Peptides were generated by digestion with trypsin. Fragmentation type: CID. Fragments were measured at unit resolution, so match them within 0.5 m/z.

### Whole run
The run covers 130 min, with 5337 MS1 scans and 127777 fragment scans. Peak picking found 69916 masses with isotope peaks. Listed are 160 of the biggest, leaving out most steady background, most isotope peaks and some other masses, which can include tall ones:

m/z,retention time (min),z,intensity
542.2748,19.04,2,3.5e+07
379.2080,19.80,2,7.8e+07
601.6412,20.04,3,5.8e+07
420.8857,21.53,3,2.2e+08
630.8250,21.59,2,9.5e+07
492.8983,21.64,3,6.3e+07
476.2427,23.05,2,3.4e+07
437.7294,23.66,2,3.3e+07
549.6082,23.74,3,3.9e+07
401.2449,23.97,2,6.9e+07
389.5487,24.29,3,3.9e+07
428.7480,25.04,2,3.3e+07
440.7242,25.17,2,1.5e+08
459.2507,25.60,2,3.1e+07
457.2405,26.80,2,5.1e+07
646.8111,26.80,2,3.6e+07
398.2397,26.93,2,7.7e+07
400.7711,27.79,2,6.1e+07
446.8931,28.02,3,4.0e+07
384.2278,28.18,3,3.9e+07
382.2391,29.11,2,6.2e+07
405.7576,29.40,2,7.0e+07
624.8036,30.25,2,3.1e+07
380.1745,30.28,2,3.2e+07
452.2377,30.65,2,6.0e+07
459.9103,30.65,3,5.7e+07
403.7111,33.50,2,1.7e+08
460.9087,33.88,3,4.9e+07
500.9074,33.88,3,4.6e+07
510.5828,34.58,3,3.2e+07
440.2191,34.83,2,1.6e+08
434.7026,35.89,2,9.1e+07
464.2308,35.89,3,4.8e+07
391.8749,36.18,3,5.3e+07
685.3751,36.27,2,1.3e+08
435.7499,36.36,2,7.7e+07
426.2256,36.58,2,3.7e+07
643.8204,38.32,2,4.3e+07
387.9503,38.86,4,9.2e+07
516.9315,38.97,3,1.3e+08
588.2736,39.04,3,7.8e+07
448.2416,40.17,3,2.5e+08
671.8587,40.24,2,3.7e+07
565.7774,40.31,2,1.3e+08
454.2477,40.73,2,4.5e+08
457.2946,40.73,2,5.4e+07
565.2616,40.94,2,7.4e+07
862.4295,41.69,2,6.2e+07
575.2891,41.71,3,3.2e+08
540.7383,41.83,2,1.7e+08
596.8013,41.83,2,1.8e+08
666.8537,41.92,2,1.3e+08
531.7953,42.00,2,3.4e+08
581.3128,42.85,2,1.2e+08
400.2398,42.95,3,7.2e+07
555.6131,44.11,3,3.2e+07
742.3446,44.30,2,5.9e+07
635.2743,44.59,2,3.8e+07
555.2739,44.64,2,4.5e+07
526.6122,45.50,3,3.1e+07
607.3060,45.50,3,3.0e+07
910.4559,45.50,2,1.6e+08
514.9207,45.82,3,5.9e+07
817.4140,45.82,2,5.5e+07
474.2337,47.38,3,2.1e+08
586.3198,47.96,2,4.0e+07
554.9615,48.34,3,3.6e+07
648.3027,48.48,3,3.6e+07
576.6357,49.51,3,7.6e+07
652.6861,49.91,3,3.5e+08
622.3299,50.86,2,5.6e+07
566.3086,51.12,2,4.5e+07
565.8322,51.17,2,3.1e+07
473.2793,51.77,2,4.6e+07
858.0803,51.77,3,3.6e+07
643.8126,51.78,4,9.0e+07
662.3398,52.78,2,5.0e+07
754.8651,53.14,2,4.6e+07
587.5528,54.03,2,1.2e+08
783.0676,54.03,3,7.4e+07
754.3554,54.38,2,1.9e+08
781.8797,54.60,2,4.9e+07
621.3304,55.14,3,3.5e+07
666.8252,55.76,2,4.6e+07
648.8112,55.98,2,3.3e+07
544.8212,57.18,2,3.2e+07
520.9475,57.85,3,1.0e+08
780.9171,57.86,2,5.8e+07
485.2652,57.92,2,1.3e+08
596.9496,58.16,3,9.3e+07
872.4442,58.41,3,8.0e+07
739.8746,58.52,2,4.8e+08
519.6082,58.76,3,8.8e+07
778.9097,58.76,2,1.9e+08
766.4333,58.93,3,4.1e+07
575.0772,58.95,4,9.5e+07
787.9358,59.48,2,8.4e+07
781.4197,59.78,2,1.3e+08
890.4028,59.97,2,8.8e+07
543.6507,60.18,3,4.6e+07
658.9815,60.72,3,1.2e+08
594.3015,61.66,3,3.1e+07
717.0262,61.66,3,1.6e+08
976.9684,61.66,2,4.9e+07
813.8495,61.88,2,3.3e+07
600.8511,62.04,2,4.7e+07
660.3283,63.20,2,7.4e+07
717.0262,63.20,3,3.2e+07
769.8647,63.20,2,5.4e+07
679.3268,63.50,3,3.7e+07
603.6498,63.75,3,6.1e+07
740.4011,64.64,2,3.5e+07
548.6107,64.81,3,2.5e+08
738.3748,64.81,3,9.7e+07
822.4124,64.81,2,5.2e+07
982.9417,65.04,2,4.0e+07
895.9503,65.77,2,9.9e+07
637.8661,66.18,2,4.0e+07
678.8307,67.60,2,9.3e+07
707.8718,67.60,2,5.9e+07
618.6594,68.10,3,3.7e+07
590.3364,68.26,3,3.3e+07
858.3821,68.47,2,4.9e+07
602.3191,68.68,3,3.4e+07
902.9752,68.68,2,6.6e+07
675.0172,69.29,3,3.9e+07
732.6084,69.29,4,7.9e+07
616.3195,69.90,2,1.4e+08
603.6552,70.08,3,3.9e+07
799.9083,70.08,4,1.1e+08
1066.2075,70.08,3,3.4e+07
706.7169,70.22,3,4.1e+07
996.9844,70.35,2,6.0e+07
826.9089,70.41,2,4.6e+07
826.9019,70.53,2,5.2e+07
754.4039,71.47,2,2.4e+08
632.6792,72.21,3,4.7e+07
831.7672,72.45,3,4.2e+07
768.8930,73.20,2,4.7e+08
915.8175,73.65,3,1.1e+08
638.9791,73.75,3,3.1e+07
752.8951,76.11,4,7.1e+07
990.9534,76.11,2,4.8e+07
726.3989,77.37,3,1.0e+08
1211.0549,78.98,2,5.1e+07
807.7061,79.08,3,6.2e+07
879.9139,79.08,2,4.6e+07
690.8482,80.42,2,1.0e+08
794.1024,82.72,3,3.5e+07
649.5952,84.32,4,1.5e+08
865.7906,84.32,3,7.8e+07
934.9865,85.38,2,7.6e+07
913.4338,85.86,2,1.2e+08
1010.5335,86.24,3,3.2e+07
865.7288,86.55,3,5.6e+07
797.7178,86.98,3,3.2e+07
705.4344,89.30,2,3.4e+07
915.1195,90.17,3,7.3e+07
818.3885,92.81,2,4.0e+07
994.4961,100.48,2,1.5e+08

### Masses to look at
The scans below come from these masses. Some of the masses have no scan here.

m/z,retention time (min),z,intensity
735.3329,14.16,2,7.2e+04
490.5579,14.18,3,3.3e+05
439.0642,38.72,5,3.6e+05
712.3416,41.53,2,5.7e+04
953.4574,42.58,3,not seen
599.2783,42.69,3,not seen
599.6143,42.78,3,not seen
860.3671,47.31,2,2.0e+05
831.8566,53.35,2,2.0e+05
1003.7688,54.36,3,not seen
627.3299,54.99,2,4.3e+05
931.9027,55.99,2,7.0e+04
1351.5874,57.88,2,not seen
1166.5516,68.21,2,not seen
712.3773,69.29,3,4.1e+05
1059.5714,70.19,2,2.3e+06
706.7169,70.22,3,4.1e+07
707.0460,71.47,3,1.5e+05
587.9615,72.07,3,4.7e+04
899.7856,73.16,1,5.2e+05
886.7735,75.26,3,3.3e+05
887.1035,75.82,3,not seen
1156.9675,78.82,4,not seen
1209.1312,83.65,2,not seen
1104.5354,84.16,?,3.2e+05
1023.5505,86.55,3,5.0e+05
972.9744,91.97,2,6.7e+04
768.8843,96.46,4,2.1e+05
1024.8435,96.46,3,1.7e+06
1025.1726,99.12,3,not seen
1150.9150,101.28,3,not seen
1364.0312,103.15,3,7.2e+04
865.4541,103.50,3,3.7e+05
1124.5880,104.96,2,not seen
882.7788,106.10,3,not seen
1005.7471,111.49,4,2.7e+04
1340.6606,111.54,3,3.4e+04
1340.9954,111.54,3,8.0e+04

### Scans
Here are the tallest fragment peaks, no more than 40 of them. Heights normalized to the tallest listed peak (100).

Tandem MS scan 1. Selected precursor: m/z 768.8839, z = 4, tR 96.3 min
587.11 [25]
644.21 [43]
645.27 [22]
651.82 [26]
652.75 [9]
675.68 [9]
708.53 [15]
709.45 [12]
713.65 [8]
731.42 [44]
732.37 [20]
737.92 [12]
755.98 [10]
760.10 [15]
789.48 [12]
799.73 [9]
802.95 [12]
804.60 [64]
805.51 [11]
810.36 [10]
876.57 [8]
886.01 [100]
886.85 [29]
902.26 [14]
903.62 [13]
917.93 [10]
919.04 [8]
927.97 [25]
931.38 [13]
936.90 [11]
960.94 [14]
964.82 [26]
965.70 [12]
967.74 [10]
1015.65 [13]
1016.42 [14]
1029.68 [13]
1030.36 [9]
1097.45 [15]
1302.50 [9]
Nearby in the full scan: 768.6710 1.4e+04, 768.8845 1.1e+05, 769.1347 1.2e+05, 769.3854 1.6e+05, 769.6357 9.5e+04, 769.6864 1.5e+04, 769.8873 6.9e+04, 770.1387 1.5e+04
Assignment: MGVEAVMALLEGTPDTPAC[Carbamidomethyl]VVSLSGNQAVR
Confidence in the match: 0.90
Ion assignments: 587.11 (y5 or b6), 644.21 (y6), 645.27 (y6 M+1), 731.42 (y7), 732.37 (y7 M+1), 876.57 (y17-H2O++), 886.01 (y17++), 902.26 (b9), 931.38 (y9), 964.82 (y19++), 1029.68 (y20++), 1030.36 (y10), 1302.50 (b13)

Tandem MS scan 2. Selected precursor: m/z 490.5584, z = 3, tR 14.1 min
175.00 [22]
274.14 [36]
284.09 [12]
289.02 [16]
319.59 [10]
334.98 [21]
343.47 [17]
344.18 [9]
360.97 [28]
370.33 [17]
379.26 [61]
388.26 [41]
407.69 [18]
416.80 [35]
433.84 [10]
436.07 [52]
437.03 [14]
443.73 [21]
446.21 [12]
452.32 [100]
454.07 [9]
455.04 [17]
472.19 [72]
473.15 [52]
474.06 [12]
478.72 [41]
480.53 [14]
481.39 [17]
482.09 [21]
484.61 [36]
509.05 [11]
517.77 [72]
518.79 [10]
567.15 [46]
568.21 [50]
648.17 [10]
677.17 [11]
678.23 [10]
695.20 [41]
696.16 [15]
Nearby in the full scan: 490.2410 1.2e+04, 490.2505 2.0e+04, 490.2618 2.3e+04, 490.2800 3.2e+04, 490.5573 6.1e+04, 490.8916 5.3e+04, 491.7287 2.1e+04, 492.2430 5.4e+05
Assignment: RASSQSSAGAMTC[Carbamidomethyl]R
Confidence in the match: 0.90
Ion assignments: 175.00 (y1), 284.09 (y4++), 319.59 (y5++), 334.98 (y2), 388.26 (b8++), 407.69 (b9-H2O++), 416.80 (b9++), 436.07 (y3), 437.03 (y3 M+1), 452.32 (b10++), 484.61 (parent-H2O+++), 517.77 (b11++), 567.15 (y4), 568.21 (b12++), 648.17 (b13++ or y13-H2O++), 677.17 (y6-H2O), 695.20 (y6), 696.16 (y6 M+1)

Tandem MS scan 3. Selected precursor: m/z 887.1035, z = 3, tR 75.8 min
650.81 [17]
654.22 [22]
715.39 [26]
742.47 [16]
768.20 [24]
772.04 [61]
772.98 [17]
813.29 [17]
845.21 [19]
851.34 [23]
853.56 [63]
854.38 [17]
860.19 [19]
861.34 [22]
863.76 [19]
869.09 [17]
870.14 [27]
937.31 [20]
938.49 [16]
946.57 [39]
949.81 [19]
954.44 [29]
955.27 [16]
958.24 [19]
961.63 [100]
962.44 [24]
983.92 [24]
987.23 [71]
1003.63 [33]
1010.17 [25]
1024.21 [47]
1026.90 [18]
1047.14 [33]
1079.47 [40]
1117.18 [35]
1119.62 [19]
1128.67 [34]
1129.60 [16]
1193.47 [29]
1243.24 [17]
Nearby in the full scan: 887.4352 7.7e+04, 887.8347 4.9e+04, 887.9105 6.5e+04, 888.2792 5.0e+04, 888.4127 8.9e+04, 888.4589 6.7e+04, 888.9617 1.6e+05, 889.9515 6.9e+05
Assignment: GIIQHAPNLENIELYWNSYNN[Deamidated]R
Confidence in the match: 0.45
Close rivals: GIIQHAPNLENIELYWNSYN[Deamidated]NR - 0.30; GIIQHAPNLENIELYWNSYNNR[Deamidated] - 0.10
The site of the modification is ambiguous.
Ion assignments, taking the likeliest candidate: 650.81 (b12++), 654.22 (y5), 715.39 (b13++), 768.20 (y6), 772.04 (b14++), 813.29 (b8-H2O), 853.56 (b15++), 937.31 (y7-NH3 or b16-H2O++), 946.57 (b16++), 954.44 (y7), 955.27 (y7 M+1), 1003.63 (b17++), 1047.14 (b18++), 1117.18 (y8), 1119.62 (b19-H2O++), 1128.67 (b19++), 1243.24 (b21++)

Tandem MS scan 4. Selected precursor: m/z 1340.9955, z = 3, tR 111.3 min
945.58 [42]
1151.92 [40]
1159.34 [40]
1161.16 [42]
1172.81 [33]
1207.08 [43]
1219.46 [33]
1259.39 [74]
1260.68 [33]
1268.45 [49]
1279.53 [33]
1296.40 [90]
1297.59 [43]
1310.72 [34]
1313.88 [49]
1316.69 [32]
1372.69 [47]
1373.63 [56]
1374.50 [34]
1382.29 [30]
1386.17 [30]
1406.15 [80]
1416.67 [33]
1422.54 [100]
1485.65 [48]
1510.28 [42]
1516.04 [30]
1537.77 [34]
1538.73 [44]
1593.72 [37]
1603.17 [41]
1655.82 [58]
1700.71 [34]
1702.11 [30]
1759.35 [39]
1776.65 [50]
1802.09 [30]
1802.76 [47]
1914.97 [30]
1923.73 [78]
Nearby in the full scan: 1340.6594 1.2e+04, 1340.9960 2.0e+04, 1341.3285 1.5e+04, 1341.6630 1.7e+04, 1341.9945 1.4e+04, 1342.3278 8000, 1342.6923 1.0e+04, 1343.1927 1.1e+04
Assignment: DSLENTLTESEAHYSSQ[Deamidated]LSQVQSLITNVESQLAEIR
Confidence in the match: 0.25
Close rivals: DSLENTLTESEAHYSSQLSQVQSLITN[Deamidated]VESQLAEIR - 0.15; DSLENTLTESEAHYSSQLSQ[Deamidated]VQSLITNVESQLAEIR - 0.15; DSLENTLTESEAHYSSQLSQVQSLITNVESQLAEIR isolated at M+1 - 0.15
Ion assignments, taking the likeliest candidate: 945.58 (y8), 1161.16 (b21++), 1172.81 (y21++), 1219.46 (b11), 1259.39 (y11), 1268.45 (b23++), 1372.69 (y12), 1485.65 (y13), 1538.73 (b28++), 1603.17 (b29++), 1700.71 (y15), 1802.76 (b33++), 1914.97 (b35-H2O++), 1923.73 (b35++)

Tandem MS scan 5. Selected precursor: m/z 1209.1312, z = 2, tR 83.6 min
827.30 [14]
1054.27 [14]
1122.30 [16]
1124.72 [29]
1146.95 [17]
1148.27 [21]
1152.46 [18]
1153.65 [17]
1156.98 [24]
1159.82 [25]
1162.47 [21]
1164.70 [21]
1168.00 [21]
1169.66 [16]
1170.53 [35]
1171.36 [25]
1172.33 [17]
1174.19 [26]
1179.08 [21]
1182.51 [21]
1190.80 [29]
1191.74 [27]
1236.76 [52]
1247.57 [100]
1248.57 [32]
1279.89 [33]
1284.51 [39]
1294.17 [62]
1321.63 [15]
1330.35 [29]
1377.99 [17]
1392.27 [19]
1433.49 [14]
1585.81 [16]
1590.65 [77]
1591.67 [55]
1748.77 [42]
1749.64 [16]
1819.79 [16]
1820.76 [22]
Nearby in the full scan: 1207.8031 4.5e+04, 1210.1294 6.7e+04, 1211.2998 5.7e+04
Assignment: EAIFHAGTPFVPESFSGLELLR
Confidence in the match: 0.60
Ion assignments: 827.30 (b8), 1152.46 (b11-H2O), 1170.53 (b11), 1171.36 (b11 M+1), 1247.57 (y11), 1248.57 (y11 M+1), 1590.65 (y14), 1591.67 (y14 M+1), 1748.77 (y16), 1749.64 (y16 M+1), 1819.79 (y17), 1820.76 (y17 M+1)

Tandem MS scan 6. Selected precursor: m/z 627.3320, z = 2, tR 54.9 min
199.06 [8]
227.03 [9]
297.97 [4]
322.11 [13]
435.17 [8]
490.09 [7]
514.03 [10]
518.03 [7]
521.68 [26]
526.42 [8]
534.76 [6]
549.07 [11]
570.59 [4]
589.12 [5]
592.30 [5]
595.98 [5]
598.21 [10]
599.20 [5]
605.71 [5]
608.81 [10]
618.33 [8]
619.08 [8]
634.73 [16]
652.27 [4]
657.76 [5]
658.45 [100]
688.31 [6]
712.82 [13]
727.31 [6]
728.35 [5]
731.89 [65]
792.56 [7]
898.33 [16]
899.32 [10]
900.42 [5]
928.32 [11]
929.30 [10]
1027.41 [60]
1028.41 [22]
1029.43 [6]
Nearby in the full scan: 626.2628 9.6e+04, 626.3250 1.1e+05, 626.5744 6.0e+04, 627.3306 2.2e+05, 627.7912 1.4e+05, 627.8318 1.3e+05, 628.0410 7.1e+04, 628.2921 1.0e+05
Assignment: LIEGNEYIFR
Confidence in the match: 0.90
Ion assignments: 199.06 (a2), 227.03 (b2), 322.11 (y2), 435.17 (y3), 514.03 (y8++), 598.21 (y4), 599.20 (y4 M+1), 618.33 (parent-H2O++), 727.31 (y5), 898.33 (y7), 899.32 (y7 M+1), 1027.41 (y8), 1028.41 (y8 M+1)

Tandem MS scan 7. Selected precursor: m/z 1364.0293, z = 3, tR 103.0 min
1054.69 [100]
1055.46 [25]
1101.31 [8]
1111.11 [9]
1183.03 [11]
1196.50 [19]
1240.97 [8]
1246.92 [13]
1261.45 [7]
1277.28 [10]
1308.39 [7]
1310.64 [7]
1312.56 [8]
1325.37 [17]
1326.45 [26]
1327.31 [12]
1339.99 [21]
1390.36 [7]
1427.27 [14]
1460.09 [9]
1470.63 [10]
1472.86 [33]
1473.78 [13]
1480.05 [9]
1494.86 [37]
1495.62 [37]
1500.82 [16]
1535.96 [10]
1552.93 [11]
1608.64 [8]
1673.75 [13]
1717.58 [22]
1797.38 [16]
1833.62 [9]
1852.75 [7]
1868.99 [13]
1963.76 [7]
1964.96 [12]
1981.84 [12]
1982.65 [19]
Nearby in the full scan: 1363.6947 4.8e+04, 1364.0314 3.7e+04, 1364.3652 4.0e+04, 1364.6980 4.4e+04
Assignment: LQIAAC[Carbamidomethyl]SNQDPLQGTTGLIPLLGIDVWEHAYYLQ[Deamidated]YK
Confidence in the match: 0.35
Close rivals: LQIAAC[Carbamidomethyl]SNQDPLQ[Deamidated]GTTGLIPLLGIDVWEHAYYLQYK - 0.15; LQIAAC[Carbamidomethyl]SNQDPLQGTTGLIPLLGIDVWEHAYYLQYK isolated at M+1 - 0.15; LQIAAC[Carbamidomethyl]SN[Deamidated]QDPLQGTTGLIPLLGIDVWEHAYYLQYK - 0.05
Ion assignments, taking the likeliest candidate: 1101.31 (b10), 1196.50 (y20++), 1326.45 (y23++), 1390.36 (y24++), 1500.82 (y11), 1552.93 (y27++), 1673.75 (y29++), 1717.58 (y30++), 1797.38 (y31++), 1868.99 (b18), 1963.76 (b35-H2O++)

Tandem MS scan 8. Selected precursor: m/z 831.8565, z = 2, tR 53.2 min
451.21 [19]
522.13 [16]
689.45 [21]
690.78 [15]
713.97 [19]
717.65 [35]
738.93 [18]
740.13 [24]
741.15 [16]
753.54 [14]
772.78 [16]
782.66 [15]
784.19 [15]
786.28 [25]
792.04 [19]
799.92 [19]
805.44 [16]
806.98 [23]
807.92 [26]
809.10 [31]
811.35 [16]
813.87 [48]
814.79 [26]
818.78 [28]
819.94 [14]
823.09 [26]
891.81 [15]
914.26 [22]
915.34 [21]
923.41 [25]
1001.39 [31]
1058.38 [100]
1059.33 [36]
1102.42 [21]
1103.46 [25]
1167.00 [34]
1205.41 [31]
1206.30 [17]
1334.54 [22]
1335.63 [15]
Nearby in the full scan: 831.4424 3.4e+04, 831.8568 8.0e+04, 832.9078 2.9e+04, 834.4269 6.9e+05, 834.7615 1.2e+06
Assignment: VENDFGSSSCDAYLR
Confidence in the match: 0.99
Ion assignments: 451.21 (y3), 522.13 (y4), 717.65 (y13++), 740.13 (y6), 823.09 (parent-H2O++), 914.26 (y8), 923.41 (b9), 1001.39 (y9), 1058.38 (y10), 1059.33 (y10 M+1), 1205.41 (y11), 1206.30 (y11 M+1)

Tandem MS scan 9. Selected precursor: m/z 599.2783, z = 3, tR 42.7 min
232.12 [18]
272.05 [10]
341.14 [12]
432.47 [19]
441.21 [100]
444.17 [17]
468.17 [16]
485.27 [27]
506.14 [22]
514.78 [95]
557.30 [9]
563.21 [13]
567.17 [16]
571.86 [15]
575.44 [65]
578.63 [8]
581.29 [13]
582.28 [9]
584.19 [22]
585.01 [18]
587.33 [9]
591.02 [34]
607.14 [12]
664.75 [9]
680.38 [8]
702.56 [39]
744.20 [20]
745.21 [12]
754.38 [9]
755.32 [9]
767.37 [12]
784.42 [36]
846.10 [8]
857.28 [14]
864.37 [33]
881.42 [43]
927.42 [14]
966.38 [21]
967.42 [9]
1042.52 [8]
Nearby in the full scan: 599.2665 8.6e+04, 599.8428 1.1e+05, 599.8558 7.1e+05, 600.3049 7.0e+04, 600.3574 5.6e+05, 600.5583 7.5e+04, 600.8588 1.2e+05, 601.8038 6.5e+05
Assignment: MADDAGAAGGPGGPGGPGLGGR isolated at M+1
Confidence in the match: 0.55
Ion assignments: 232.12 (y2), 441.21 (y11++ or y5-H2O), 514.78 (b13++), 563.21 (b14++), 767.37 (y9), 881.42 (y11)

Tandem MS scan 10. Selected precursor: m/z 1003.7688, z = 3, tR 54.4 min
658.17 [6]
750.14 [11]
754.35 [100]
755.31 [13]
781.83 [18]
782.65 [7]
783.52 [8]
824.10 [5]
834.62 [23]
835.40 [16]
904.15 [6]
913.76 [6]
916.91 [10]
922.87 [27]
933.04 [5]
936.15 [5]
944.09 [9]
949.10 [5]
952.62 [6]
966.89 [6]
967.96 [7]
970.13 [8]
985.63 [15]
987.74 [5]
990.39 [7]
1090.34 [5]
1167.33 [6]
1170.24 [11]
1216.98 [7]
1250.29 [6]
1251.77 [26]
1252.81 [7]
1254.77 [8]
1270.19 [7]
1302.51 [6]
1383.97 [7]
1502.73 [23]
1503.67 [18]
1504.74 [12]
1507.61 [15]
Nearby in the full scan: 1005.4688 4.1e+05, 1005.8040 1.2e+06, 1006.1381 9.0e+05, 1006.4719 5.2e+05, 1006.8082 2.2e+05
Assignment: LEYGGQTWHEHC[Carbamidomethyl]FLC[Carbamidomethyl]SGC[Carbamidomethyl]EQPLGSR isolated at M+1
Confidence in the match: 0.65
Ion assignments: 750.14 (b12++), 754.35 (y18+++), 781.83 (y19-H2O+++), 922.87 (y23+++), 1090.34 (y10)

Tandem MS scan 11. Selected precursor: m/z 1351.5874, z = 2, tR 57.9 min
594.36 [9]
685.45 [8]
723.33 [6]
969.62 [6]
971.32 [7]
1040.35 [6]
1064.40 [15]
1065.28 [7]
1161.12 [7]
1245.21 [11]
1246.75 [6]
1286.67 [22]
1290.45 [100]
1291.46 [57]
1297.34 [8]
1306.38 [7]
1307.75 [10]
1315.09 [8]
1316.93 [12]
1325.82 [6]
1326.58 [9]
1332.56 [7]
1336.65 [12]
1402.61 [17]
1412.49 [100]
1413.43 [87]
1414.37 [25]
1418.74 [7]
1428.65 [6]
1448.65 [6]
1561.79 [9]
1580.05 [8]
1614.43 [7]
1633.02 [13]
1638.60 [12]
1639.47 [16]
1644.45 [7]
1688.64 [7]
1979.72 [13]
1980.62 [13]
Assignment: [Gln->pyro-Glu]-QREPTMQWQEDPEPEDENVYAK
Confidence in the match: 0.90
Ion assignments: 594.36 (y5), 723.33 (y6), 1040.35 (b8), 1064.40 (y9), 1065.28 (y9 M+1), 1290.45 (y11), 1291.46 (y11 M+1), 1297.34 (b10), 1412.49 (b11), 1413.43 (b11 M+1), 1638.60 (b13), 1639.47 (b13 M+1), 1979.72 (b16), 1980.62 (b16 M+1)

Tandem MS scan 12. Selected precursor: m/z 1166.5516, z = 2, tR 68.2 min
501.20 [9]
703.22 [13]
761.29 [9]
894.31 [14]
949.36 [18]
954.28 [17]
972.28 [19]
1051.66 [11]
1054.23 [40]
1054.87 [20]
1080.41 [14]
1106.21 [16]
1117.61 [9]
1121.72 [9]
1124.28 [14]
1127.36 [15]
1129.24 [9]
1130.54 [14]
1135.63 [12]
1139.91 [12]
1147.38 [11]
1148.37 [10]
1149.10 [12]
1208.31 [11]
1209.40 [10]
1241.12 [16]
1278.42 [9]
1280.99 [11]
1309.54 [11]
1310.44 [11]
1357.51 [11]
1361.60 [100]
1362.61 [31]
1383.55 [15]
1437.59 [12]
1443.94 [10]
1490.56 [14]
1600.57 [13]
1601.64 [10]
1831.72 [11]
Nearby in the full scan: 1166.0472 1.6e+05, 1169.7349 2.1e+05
Assignment: TQQEMLYQTQMSTFIQEPK isolated at M+1
Confidence in the match: 0.65
Close rivals: TQ[Deamidated]QEMLYQTQMSTFIQEPK - 0.10; TQQ[Deamidated]EMLYQTQMSTFIQEPK - 0.05
Ion assignments, taking the likeliest candidate: 501.20 (y4), 703.22 (a6), 761.29 (y6), 894.31 (b7), 949.36 (y8), 1051.66 (y17++), 1080.41 (y9), 1309.54 (y11), 1437.59 (y12), 1600.57 (y13), 1601.64 (y13 M+1)

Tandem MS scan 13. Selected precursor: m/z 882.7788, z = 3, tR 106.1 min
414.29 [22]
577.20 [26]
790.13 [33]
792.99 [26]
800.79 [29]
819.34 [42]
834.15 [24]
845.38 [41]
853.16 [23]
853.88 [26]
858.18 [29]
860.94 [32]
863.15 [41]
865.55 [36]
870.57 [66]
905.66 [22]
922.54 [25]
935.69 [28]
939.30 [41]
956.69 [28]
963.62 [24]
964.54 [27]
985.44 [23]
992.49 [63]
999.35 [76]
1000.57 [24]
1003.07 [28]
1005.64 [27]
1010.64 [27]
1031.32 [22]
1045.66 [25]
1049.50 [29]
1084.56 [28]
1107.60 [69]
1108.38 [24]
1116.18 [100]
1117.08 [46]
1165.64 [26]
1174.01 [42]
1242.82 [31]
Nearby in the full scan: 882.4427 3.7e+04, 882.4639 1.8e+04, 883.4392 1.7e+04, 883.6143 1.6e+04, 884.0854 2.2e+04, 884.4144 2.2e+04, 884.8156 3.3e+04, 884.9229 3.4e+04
Assignment: unassigned

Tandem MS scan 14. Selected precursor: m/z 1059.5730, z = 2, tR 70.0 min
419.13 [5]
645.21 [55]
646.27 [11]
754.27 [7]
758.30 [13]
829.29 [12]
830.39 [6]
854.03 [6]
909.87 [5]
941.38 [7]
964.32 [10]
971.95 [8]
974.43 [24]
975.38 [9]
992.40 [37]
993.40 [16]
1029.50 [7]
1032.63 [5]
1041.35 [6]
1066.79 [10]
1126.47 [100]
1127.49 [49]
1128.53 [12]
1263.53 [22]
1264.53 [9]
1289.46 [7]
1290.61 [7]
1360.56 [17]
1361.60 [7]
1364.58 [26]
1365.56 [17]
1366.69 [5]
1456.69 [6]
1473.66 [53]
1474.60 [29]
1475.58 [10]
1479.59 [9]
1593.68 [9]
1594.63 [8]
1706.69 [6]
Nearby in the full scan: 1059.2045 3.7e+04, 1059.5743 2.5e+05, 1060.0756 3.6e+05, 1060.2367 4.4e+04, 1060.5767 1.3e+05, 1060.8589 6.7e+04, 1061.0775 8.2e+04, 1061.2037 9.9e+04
Assignment: VAIQLNDTHPSLAIPELMR
Confidence in the match: 0.95
Ion assignments: 419.13 (y3), 645.21 (y5), 646.27 (y5 M+1), 754.27 (b7), 758.30 (y6), 829.29 (y7), 830.39 (y7 M+1), 854.03 (y15++), 964.32 (a9 or b18-NH3++), 974.43 (y17++ or b9-H2O), 992.40 (b9), 993.40 (b9 M+1), 1029.50 (y9), 1126.47 (y10), 1127.49 (y10 M+1), 1263.53 (y11), 1264.53 (y11 M+1), 1289.46 (b12), 1290.61 (b12 M+1), 1360.56 (b13), 1361.60 (b13 M+1), 1364.58 (y12), 1365.56 (y12 M+1), 1456.69 (b14-NH3), 1473.66 (b14), 1474.60 (b14 M+1), 1479.59 (y13), 1593.68 (y14), 1594.63 (y14 M+1), 1706.69 (y15)

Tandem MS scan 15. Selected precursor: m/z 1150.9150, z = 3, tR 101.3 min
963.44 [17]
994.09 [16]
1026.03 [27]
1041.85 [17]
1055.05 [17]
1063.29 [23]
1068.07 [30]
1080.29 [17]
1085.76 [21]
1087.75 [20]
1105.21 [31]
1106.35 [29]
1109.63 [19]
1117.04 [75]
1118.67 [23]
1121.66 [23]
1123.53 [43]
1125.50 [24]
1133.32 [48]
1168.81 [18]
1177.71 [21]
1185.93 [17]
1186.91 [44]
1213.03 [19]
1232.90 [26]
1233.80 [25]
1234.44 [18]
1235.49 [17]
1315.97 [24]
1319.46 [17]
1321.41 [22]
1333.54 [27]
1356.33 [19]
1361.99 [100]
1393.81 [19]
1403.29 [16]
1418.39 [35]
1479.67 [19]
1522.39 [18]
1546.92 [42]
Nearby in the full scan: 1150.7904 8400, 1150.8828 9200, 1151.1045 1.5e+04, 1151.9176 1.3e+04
Assignment: unidentified

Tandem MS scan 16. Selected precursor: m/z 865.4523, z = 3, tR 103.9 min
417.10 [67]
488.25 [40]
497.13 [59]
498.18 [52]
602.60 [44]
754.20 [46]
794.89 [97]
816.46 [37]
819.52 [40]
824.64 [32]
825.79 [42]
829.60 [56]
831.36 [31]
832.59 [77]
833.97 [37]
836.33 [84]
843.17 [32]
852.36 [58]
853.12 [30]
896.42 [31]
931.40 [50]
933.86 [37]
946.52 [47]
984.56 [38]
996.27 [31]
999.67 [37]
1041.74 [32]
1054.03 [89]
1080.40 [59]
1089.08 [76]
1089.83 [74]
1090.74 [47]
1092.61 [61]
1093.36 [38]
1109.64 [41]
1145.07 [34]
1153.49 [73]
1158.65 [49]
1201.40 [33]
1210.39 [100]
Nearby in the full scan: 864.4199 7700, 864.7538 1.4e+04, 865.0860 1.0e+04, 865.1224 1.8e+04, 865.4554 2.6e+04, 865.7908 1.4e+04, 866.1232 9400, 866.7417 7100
Assignment: YSSQLSQVQSLITNVESQLAEIR isolated at M+1
Confidence in the match: 0.55
Ion assignments: 417.10 (y3), 488.25 (y4), 816.46 (y7), 1054.03 (b19++), 1089.08 (b20++), 1153.49 (b21++), 1158.65 (y10), 1210.39 (b22++)

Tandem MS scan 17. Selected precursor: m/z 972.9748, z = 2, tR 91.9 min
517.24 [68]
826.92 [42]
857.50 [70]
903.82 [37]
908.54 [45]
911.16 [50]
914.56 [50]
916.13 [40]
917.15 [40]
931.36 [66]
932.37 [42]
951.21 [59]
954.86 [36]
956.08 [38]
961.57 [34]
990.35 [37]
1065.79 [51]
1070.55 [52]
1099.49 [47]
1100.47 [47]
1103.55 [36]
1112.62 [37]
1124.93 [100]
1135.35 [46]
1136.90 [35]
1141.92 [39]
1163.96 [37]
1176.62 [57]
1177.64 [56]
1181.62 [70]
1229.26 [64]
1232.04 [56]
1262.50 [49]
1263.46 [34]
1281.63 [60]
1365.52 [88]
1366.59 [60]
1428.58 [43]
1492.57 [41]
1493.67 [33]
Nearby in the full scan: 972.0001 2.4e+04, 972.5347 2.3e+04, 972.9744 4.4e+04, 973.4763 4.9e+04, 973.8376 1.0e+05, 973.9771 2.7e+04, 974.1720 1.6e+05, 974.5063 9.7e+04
Assignment: YETWCYELNLIAEGLK
Confidence in the match: 0.85
Ion assignments: 517.24 (y5), 826.92 (y14++), 857.50 (y8), 1099.49 (y10), 1262.50 (y11), 1263.46 (y11 M+1), 1365.52 (y12), 1366.59 (y12 M+1), 1428.58 (b11)

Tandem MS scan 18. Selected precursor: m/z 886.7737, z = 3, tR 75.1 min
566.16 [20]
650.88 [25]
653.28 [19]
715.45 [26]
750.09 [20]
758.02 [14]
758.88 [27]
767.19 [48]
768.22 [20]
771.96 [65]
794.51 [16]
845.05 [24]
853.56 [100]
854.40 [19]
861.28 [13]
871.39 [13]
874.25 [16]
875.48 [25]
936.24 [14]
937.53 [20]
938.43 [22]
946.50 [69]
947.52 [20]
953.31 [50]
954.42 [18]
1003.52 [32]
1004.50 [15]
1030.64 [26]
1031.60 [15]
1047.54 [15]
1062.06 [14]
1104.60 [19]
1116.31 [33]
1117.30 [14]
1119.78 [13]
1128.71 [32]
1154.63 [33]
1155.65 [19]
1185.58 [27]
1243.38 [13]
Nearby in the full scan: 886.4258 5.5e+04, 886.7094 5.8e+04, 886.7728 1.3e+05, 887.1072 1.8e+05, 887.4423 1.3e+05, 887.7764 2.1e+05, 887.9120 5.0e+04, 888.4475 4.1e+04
Assignment: GIIQHAPNLENIELYWNSYNNR
Confidence in the match: 0.90
Ion assignments: 566.16 (y4), 650.88 (b12++), 653.28 (y5), 715.45 (b13++), 767.19 (y6), 768.22 (y6 M+1), 771.96 (b14++), 853.56 (b15++), 936.24 (y7-NH3), 937.53 (b16-H2O++), 946.50 (b16++), 953.31 (y7), 954.42 (y7 M+1), 1003.52 (b17++), 1116.31 (y8), 1117.30 (y8 M+1), 1128.71 (b19++), 1185.58 (b20++)

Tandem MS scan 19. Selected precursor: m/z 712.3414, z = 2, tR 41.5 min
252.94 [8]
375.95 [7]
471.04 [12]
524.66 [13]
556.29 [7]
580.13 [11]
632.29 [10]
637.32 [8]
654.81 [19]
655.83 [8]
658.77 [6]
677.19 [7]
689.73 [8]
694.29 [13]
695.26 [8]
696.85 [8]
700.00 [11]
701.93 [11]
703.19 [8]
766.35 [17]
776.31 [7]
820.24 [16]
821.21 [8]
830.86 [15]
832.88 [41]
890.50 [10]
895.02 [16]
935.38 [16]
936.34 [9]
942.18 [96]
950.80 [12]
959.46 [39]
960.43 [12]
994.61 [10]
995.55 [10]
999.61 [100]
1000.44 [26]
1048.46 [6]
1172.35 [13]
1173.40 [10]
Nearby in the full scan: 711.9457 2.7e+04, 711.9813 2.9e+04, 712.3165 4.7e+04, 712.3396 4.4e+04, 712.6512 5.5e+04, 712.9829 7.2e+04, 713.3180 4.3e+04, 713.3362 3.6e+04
Assignment: DMELDTSSIEKR
Confidence in the match: 0.90
Ion assignments: 375.95 (b3), 471.04 (b4-H2O), 524.66 (y9++), 632.29 (y5), 654.81 (y11++), 677.19 (a6), 703.19 (parent-H2O++), 820.24 (y7), 821.21 (y7 M+1), 935.38 (y8), 936.34 (y8 M+1), 1048.46 (y9)

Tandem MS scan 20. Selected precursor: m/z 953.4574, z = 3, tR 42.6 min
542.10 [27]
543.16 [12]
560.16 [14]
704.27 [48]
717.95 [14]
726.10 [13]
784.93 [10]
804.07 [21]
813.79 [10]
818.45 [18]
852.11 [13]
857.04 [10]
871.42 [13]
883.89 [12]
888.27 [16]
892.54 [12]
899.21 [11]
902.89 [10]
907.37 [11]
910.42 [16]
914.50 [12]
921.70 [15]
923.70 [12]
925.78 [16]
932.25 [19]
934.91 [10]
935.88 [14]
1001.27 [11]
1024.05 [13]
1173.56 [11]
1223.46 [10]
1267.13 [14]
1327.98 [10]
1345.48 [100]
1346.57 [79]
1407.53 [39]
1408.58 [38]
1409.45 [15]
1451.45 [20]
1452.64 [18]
Assignment: TPSKDQEAPSPEALPSPGQESPDGPSPR
Confidence in the match: 0.60
Ion assignments: 704.27 (y14++), 726.10 (b14++), 818.45 (b16++), 857.04 (b8), 1001.27 (y20++), 1024.05 (b20++), 1173.56 (b23++), 1223.46 (y12), 1407.53 (y14), 1408.58 (y14 M+1), 1451.45 (b14), 1452.64 (b14 M+1)

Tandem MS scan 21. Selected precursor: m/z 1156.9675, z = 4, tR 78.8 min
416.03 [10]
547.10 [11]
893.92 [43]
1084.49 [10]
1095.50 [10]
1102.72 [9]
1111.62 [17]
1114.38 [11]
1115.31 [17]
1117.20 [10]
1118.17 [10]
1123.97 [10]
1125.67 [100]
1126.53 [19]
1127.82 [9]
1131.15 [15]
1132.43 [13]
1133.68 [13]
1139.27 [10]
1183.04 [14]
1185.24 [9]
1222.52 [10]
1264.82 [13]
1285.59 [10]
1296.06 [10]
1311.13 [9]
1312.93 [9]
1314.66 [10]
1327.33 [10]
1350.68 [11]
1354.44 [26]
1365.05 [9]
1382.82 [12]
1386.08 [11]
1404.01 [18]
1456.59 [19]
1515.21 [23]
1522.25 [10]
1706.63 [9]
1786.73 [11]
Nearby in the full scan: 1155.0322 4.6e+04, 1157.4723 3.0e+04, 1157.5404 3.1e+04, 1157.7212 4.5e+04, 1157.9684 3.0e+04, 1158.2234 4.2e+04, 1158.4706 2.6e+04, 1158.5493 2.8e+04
Assignment: SLADEPFTC[Carbamidomethyl]QDSELLC[Carbamidomethyl]NEC[Carbamidomethyl]YC[Carbamidomethyl]TAFSSQC[Carbamidomethyl]SAC[Carbamidomethyl]GETVMPGSR
Confidence in the match: 0.60
Ion assignments: 416.03 (y4), 547.10 (y5), 1125.67 (b28+++), 1132.43 (b10-NH3), 1382.82 (b23++), 1456.59 (b24++), 1706.63 (b15)

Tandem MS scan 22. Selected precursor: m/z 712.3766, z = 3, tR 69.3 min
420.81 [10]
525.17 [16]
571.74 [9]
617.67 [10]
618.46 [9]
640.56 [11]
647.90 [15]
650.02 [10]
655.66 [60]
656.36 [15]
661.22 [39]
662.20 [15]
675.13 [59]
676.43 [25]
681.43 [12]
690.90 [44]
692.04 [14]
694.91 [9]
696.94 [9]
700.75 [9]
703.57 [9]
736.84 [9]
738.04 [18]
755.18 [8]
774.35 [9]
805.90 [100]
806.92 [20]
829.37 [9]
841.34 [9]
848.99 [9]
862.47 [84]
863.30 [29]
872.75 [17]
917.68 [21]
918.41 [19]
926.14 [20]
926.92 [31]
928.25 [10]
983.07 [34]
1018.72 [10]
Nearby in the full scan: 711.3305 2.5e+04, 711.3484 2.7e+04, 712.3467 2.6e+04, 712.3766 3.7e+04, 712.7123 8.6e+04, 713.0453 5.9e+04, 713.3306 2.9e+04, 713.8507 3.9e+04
Assignment: VAIQLN[Deamidated]DTHPSLAIPELM[Oxidation]R
Confidence in the match: 0.75
Close rivals: VAIQLN[Deamidated]DTHPSLAIP[Oxidation]ELMR - 0.15
The site of the modification is ambiguous.
Ion assignments, taking the likeliest candidate: 525.17 (b5), 571.74 (y10++), 655.66 (y17+++), 661.22 (y5), 662.20 (y5 M+1), 681.43 (b13++), 690.90 (y12++), 738.04 (b14++), 755.18 (b7), 774.35 (y6), 805.90 (y14++), 862.47 (y15++), 926.92 (y16++), 983.07 (y17++), 1018.72 (y18++)

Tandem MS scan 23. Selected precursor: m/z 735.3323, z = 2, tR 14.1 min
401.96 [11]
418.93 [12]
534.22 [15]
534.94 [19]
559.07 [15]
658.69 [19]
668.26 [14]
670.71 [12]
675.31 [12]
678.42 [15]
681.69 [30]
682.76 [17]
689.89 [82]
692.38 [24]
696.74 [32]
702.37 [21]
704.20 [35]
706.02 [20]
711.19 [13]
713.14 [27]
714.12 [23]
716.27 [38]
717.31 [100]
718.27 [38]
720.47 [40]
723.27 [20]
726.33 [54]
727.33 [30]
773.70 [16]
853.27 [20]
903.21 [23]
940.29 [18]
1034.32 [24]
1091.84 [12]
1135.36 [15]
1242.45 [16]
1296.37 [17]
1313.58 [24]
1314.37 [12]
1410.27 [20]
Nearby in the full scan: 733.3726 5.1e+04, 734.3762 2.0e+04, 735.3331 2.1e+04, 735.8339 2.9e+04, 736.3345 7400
Assignment: RASSQSSAGAMTC[Carbamidomethyl]R
Confidence in the match: 0.99
Ion assignments: 704.20 (b7), 726.33 (parent-H2O++), 853.27 (y8), 903.21 (b10), 940.29 (y9), 1034.32 (b11), 1135.36 (b12), 1242.45 (y12), 1296.37 (y13-NH3), 1313.58 (y13)

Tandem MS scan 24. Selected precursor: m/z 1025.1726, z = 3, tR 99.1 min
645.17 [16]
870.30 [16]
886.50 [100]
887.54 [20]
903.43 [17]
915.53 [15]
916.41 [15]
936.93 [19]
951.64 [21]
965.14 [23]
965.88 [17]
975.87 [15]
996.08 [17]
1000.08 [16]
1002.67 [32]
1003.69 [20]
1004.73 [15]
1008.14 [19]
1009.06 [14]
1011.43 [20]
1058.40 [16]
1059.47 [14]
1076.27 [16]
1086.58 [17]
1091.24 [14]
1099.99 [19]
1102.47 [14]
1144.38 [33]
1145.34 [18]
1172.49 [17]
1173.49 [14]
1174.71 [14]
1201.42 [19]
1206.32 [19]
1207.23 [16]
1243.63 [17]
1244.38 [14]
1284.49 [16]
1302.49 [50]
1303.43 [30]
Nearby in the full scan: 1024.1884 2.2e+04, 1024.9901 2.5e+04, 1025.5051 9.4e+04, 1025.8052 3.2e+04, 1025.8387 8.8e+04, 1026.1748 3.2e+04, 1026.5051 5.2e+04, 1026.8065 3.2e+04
Assignment: MGVEAVMALLEGTPDTPAC[Carbamidomethyl]VVSLSGN[Deamidated]QAVR
Confidence in the match: 0.30
Close rivals: MGVEAVMALLEGTPDTPAC[Carbamidomethyl]VVSLSGNQ[Deamidated]AVR - 0.20
The site of the modification is ambiguous.
Ion assignments, taking the likeliest candidate: 645.17 (y6), 886.50 (y17++), 936.93 (y18++), 965.88 (y19++), 1086.58 (y21++), 1144.38 (b11), 1145.34 (b11 M+1), 1201.42 (b12), 1243.63 (b25++), 1284.49 (b13-H2O or y25-H2O++), 1302.49 (b13), 1303.43 (b13 M+1)

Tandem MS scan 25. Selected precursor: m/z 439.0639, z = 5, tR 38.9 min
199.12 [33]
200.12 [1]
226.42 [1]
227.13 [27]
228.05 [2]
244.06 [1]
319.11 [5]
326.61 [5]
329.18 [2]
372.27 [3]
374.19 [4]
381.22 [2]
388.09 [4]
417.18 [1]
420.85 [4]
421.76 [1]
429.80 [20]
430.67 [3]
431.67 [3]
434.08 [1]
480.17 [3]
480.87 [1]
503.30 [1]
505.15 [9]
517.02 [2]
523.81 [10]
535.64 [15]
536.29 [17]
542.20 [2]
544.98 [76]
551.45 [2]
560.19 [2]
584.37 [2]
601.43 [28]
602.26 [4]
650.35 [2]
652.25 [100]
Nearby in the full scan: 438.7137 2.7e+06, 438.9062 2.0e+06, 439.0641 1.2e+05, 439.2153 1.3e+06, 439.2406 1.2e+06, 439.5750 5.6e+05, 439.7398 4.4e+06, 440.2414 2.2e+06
Assignment: VPEVPKKPVPEEKPPVPVPK isolated at M+1
Confidence in the match: 0.25
Ion assignments: 227.13 (y2-NH3), 536.29 (b10++), 650.35 (b6)

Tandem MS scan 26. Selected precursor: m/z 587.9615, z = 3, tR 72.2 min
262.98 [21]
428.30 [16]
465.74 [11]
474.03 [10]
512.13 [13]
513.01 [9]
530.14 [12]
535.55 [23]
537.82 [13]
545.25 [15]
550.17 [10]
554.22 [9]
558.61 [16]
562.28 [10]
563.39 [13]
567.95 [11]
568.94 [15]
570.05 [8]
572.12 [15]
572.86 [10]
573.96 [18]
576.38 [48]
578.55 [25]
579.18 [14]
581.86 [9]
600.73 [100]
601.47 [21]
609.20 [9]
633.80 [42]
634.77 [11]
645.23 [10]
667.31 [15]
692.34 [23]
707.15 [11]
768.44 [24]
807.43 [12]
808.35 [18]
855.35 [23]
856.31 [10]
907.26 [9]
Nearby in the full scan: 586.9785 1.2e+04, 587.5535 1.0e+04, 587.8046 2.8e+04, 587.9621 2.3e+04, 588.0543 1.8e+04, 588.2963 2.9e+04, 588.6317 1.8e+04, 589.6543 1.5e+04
Assignment: TDNYINGEYFATIIK
Confidence in the match: 0.90
Ion assignments: 428.30 (y7++), 535.55 (b9++), 545.25 (y5), 578.55 (y10++), 600.73 (b10-H2O++ or b10-NH3++), 609.20 (b10++), 692.34 (y6), 808.35 (b14++), 855.35 (y7), 856.31 (y7 M+1), 907.26 (b8)

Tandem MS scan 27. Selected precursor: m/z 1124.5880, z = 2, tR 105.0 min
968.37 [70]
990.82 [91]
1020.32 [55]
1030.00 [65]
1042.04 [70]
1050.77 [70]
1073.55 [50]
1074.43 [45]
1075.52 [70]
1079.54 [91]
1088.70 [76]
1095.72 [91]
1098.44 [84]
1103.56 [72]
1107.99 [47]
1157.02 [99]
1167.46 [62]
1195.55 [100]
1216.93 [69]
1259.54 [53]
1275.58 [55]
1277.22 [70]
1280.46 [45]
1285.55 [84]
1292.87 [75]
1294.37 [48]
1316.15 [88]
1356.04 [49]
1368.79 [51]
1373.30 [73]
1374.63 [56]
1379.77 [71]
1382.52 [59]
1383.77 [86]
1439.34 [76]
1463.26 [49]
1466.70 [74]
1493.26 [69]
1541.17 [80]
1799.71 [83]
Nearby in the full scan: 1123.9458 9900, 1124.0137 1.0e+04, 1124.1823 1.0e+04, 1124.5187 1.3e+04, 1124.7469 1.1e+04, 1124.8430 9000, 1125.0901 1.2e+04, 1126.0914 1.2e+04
Assignment: LLLAEVDTLLFDC[Carbamidomethyl]DGVLWR
Confidence in the match: 0.60
Ion assignments: 968.37 (b9), 1020.32 (y8), 1167.46 (y9), 1280.46 (y10)

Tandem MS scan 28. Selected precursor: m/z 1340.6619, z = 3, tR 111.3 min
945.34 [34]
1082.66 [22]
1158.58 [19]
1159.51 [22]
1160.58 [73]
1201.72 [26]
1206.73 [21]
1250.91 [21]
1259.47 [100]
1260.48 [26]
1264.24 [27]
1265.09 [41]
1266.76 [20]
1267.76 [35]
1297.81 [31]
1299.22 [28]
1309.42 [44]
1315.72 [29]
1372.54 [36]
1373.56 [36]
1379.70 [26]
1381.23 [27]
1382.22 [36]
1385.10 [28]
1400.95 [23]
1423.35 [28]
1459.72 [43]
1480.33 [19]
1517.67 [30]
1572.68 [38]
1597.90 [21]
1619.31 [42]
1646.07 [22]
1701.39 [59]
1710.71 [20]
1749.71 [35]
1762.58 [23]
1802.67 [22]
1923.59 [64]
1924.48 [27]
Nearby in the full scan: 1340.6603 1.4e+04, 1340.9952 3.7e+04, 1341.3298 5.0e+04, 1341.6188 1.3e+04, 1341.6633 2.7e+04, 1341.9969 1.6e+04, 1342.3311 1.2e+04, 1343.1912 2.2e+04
Assignment: DSLENTLTESEAHYSSQLSQVQSLITNVESQLAEIR
Confidence in the match: 0.90
Ion assignments: 945.34 (y8), 1158.58 (y10), 1160.58 (b21++), 1206.73 (y22-H2O++), 1259.47 (y11), 1260.48 (y11 M+1), 1267.76 (b23++), 1315.72 (b24-H2O++), 1372.54 (y12), 1373.56 (y12 M+1), 1381.23 (b25++), 1400.95 (y25++), 1572.68 (y14), 1646.07 (b30++), 1701.39 (b31-H2O++), 1710.71 (b31++), 1802.67 (b33++), 1923.59 (b35++)

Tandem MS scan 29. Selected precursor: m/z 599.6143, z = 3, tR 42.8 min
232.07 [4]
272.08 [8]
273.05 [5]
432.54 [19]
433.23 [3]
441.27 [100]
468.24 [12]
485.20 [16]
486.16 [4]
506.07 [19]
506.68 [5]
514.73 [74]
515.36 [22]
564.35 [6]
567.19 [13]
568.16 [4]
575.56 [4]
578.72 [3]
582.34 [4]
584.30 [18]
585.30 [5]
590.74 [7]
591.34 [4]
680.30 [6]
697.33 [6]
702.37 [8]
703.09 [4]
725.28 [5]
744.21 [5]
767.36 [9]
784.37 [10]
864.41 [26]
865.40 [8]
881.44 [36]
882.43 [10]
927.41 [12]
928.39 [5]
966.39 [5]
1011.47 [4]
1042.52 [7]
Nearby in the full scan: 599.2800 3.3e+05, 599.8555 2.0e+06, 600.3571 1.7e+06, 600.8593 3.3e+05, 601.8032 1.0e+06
Assignment: MADDAGAAGGPGGPGGPGLGGR isolated at M+2
Confidence in the match: 0.70
Ion assignments: 232.07 (y2), 272.08 (y3-NH3), 433.23 (b4), 441.27 (y11++ or y5-H2O), 514.73 (b13++), 582.34 (y15++), 697.33 (b18++), 703.09 (b8), 767.36 (y9), 864.41 (y11-NH3), 865.40 (y11-NH3 M+1), 881.44 (y11), 882.43 (y11 M+1)

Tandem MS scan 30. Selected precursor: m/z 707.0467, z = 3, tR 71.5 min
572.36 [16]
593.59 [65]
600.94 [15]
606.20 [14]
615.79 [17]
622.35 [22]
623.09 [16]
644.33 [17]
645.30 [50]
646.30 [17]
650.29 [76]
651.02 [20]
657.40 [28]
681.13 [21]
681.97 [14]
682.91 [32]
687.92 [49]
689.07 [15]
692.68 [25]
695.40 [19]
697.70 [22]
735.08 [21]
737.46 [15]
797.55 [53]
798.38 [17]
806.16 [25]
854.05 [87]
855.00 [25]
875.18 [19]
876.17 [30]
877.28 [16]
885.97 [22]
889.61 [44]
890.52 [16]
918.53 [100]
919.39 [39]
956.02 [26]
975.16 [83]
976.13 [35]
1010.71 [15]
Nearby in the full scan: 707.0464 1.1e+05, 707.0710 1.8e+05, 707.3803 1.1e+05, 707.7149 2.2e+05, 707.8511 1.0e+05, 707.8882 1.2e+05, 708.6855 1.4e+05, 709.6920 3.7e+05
Assignment: VAIQ[Deamidated]LNDTHPSLAIPELMR
Confidence in the match: 0.70
Close rivals: VAIQLN[Deamidated]DTHPSLAIPELMR - 0.25
The site of the modification is ambiguous.
Ion assignments, taking the likeliest candidate: 622.35 (b6-H2O), 645.30 (y5), 646.30 (y5 M+1), 682.91 (y12++), 797.55 (y14++), 854.05 (y15++), 918.53 (y16++), 975.16 (y17++), 1010.71 (y18++)

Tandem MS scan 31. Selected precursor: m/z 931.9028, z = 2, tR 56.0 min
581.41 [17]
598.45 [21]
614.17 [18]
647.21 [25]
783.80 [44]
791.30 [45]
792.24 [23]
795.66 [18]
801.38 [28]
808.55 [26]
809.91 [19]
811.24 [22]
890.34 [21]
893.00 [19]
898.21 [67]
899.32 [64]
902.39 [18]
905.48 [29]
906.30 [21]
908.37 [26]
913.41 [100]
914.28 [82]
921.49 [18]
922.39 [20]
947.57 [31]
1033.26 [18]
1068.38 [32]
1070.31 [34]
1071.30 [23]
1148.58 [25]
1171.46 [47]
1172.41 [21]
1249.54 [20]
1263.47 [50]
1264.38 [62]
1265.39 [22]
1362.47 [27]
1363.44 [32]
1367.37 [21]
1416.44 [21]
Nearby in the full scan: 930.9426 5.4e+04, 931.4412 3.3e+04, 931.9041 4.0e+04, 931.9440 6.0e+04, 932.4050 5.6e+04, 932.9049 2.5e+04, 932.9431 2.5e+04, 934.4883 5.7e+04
Assignment: VFAENMCGLSEDATM[Oxidation]TK
Confidence in the match: 0.90
Ion assignments: 811.24 (y7), 898.21 (y8), 1068.38 (y10), 1171.46 (y11), 1172.41 (y11 M+1), 1367.37 (b13), 1416.44 (y13)

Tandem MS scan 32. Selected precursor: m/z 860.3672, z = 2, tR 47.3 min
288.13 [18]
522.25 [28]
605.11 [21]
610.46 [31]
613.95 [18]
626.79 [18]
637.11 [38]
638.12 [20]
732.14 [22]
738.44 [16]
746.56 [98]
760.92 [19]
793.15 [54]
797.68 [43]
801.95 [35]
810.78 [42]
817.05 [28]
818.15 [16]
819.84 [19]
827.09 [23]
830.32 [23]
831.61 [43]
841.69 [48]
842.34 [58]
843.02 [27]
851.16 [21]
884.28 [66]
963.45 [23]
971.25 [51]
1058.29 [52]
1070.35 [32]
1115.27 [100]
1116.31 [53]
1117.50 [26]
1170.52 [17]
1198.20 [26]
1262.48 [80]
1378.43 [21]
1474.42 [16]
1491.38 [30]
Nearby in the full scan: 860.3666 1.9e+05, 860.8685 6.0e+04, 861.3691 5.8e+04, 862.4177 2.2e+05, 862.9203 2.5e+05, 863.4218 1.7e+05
Against scan 8, the neutral mass is about 57.02 Da heavier. Recurring here: scan 8's y4. Moved by the same mass, divided by the ion's charge: scan 8's y8 to 971.25, y9 to 1058.29, y10 to 1115.27, y11 to 1262.48, y13++ to 746.56.
Assignment: VENDFGSSSC[Carbamidomethyl]DAYLR
Confidence in the match: 0.99
Ion assignments: 288.13 (y2), 522.25 (y4), 605.11 (b5), 637.11 (y5), 638.12 (y5 M+1), 732.14 (b7-NH3), 746.56 (y13++), 810.78 (y14++), 851.16 (parent-H2O++), 884.28 (y7), 971.25 (y8), 1058.29 (y9), 1115.27 (y10), 1116.31 (y10 M+1), 1198.20 (b11), 1262.48 (y11), 1474.42 (y13-NH3), 1491.38 (y13)

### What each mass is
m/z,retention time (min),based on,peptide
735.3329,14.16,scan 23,RASSQSSAGAMTC[Carbamidomethyl]R
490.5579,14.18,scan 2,RASSQSSAGAMTC[Carbamidomethyl]R
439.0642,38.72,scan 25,VPEVPKKPVPEEKPPVPVPK isolated at M+1 (only a guess)
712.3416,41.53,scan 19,DMELDTSSIEKR
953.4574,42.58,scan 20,TPSKDQEAPSPEALPSPGQESPDGPSPR (uncertain)
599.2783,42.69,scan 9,MADDAGAAGGPGGPGGPGLGGR isolated at M+1 (uncertain)
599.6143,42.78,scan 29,MADDAGAAGGPGGPGGPGLGGR isolated at M+2 (uncertain)
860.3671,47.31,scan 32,VENDFGSSSC[Carbamidomethyl]DAYLR
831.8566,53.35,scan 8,VENDFGSSSCDAYLR
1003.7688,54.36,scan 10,LEYGGQTWHEHC[Carbamidomethyl]FLC[Carbamidomethyl]SGC[Carbamidomethyl]EQPLGSR isolated at M+1 (uncertain)
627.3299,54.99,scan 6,LIEGNEYIFR
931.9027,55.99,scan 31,VFAENMCGLSEDATM[Oxidation]TK
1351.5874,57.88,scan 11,[Gln->pyro-Glu]-QREPTMQWQEDPEPEDENVYAK
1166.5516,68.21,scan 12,TQQEMLYQTQMSTFIQEPK isolated at M+1 (modification uncertain)
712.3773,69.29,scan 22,VAIQLN[Deamidated]DTHPSLAIPELM[Oxidation]R (site uncertain)
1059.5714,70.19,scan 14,VAIQLNDTHPSLAIPELMR
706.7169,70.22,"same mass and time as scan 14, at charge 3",VAIQLNDTHPSLAIPELMR
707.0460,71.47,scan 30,VAIQ[Deamidated]LNDTHPSLAIPELMR (site uncertain)
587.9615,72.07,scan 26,TDNYINGEYFATIIK
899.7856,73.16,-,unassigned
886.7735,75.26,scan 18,GIIQHAPNLENIELYWNSYNNR
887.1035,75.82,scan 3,GIIQHAPNLENIELYWNSYNN[Deamidated]R (site uncertain)
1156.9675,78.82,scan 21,SLADEPFTC[Carbamidomethyl]QDSELLC[Carbamidomethyl]NEC[Carbamidomethyl]YC[Carbamidomethyl]TAFSSQC[Carbamidomethyl]SAC[Carbamidomethyl]GETVMPGSR (uncertain)
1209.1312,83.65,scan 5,EAIFHAGTPFVPESFSGLELLR (uncertain)
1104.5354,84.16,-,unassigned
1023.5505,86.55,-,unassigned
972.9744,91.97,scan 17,YETWCYELNLIAEGLK
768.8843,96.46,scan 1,MGVEAVMALLEGTPDTPAC[Carbamidomethyl]VVSLSGNQAVR
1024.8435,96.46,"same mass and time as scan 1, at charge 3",MGVEAVMALLEGTPDTPAC[Carbamidomethyl]VVSLSGNQAVR
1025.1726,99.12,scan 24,MGVEAVMALLEGTPDTPAC[Carbamidomethyl]VVSLSGN[Deamidated]QAVR (only a guess)
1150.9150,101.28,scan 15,unassigned
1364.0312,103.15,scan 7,LQIAAC[Carbamidomethyl]SNQDPLQGTTGLIPLLGIDVWEHAYYLQ[Deamidated]YK (only a guess)
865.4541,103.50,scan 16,YSSQLSQVQSLITNVESQLAEIR isolated at M+1 (uncertain)
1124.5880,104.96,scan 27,LLLAEVDTLLFDC[Carbamidomethyl]DGVLWR (uncertain)
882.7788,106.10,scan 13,unassigned
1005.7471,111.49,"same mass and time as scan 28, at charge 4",DSLENTLTESEAHYSSQLSQVQSLITNVESQLAEIR
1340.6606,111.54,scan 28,DSLENTLTESEAHYSSQLSQVQSLITNVESQLAEIR
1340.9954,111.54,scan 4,DSLENTLTESEAHYSSQ[Deamidated]LSQVQSLITNVESQLAEIR (only a guess)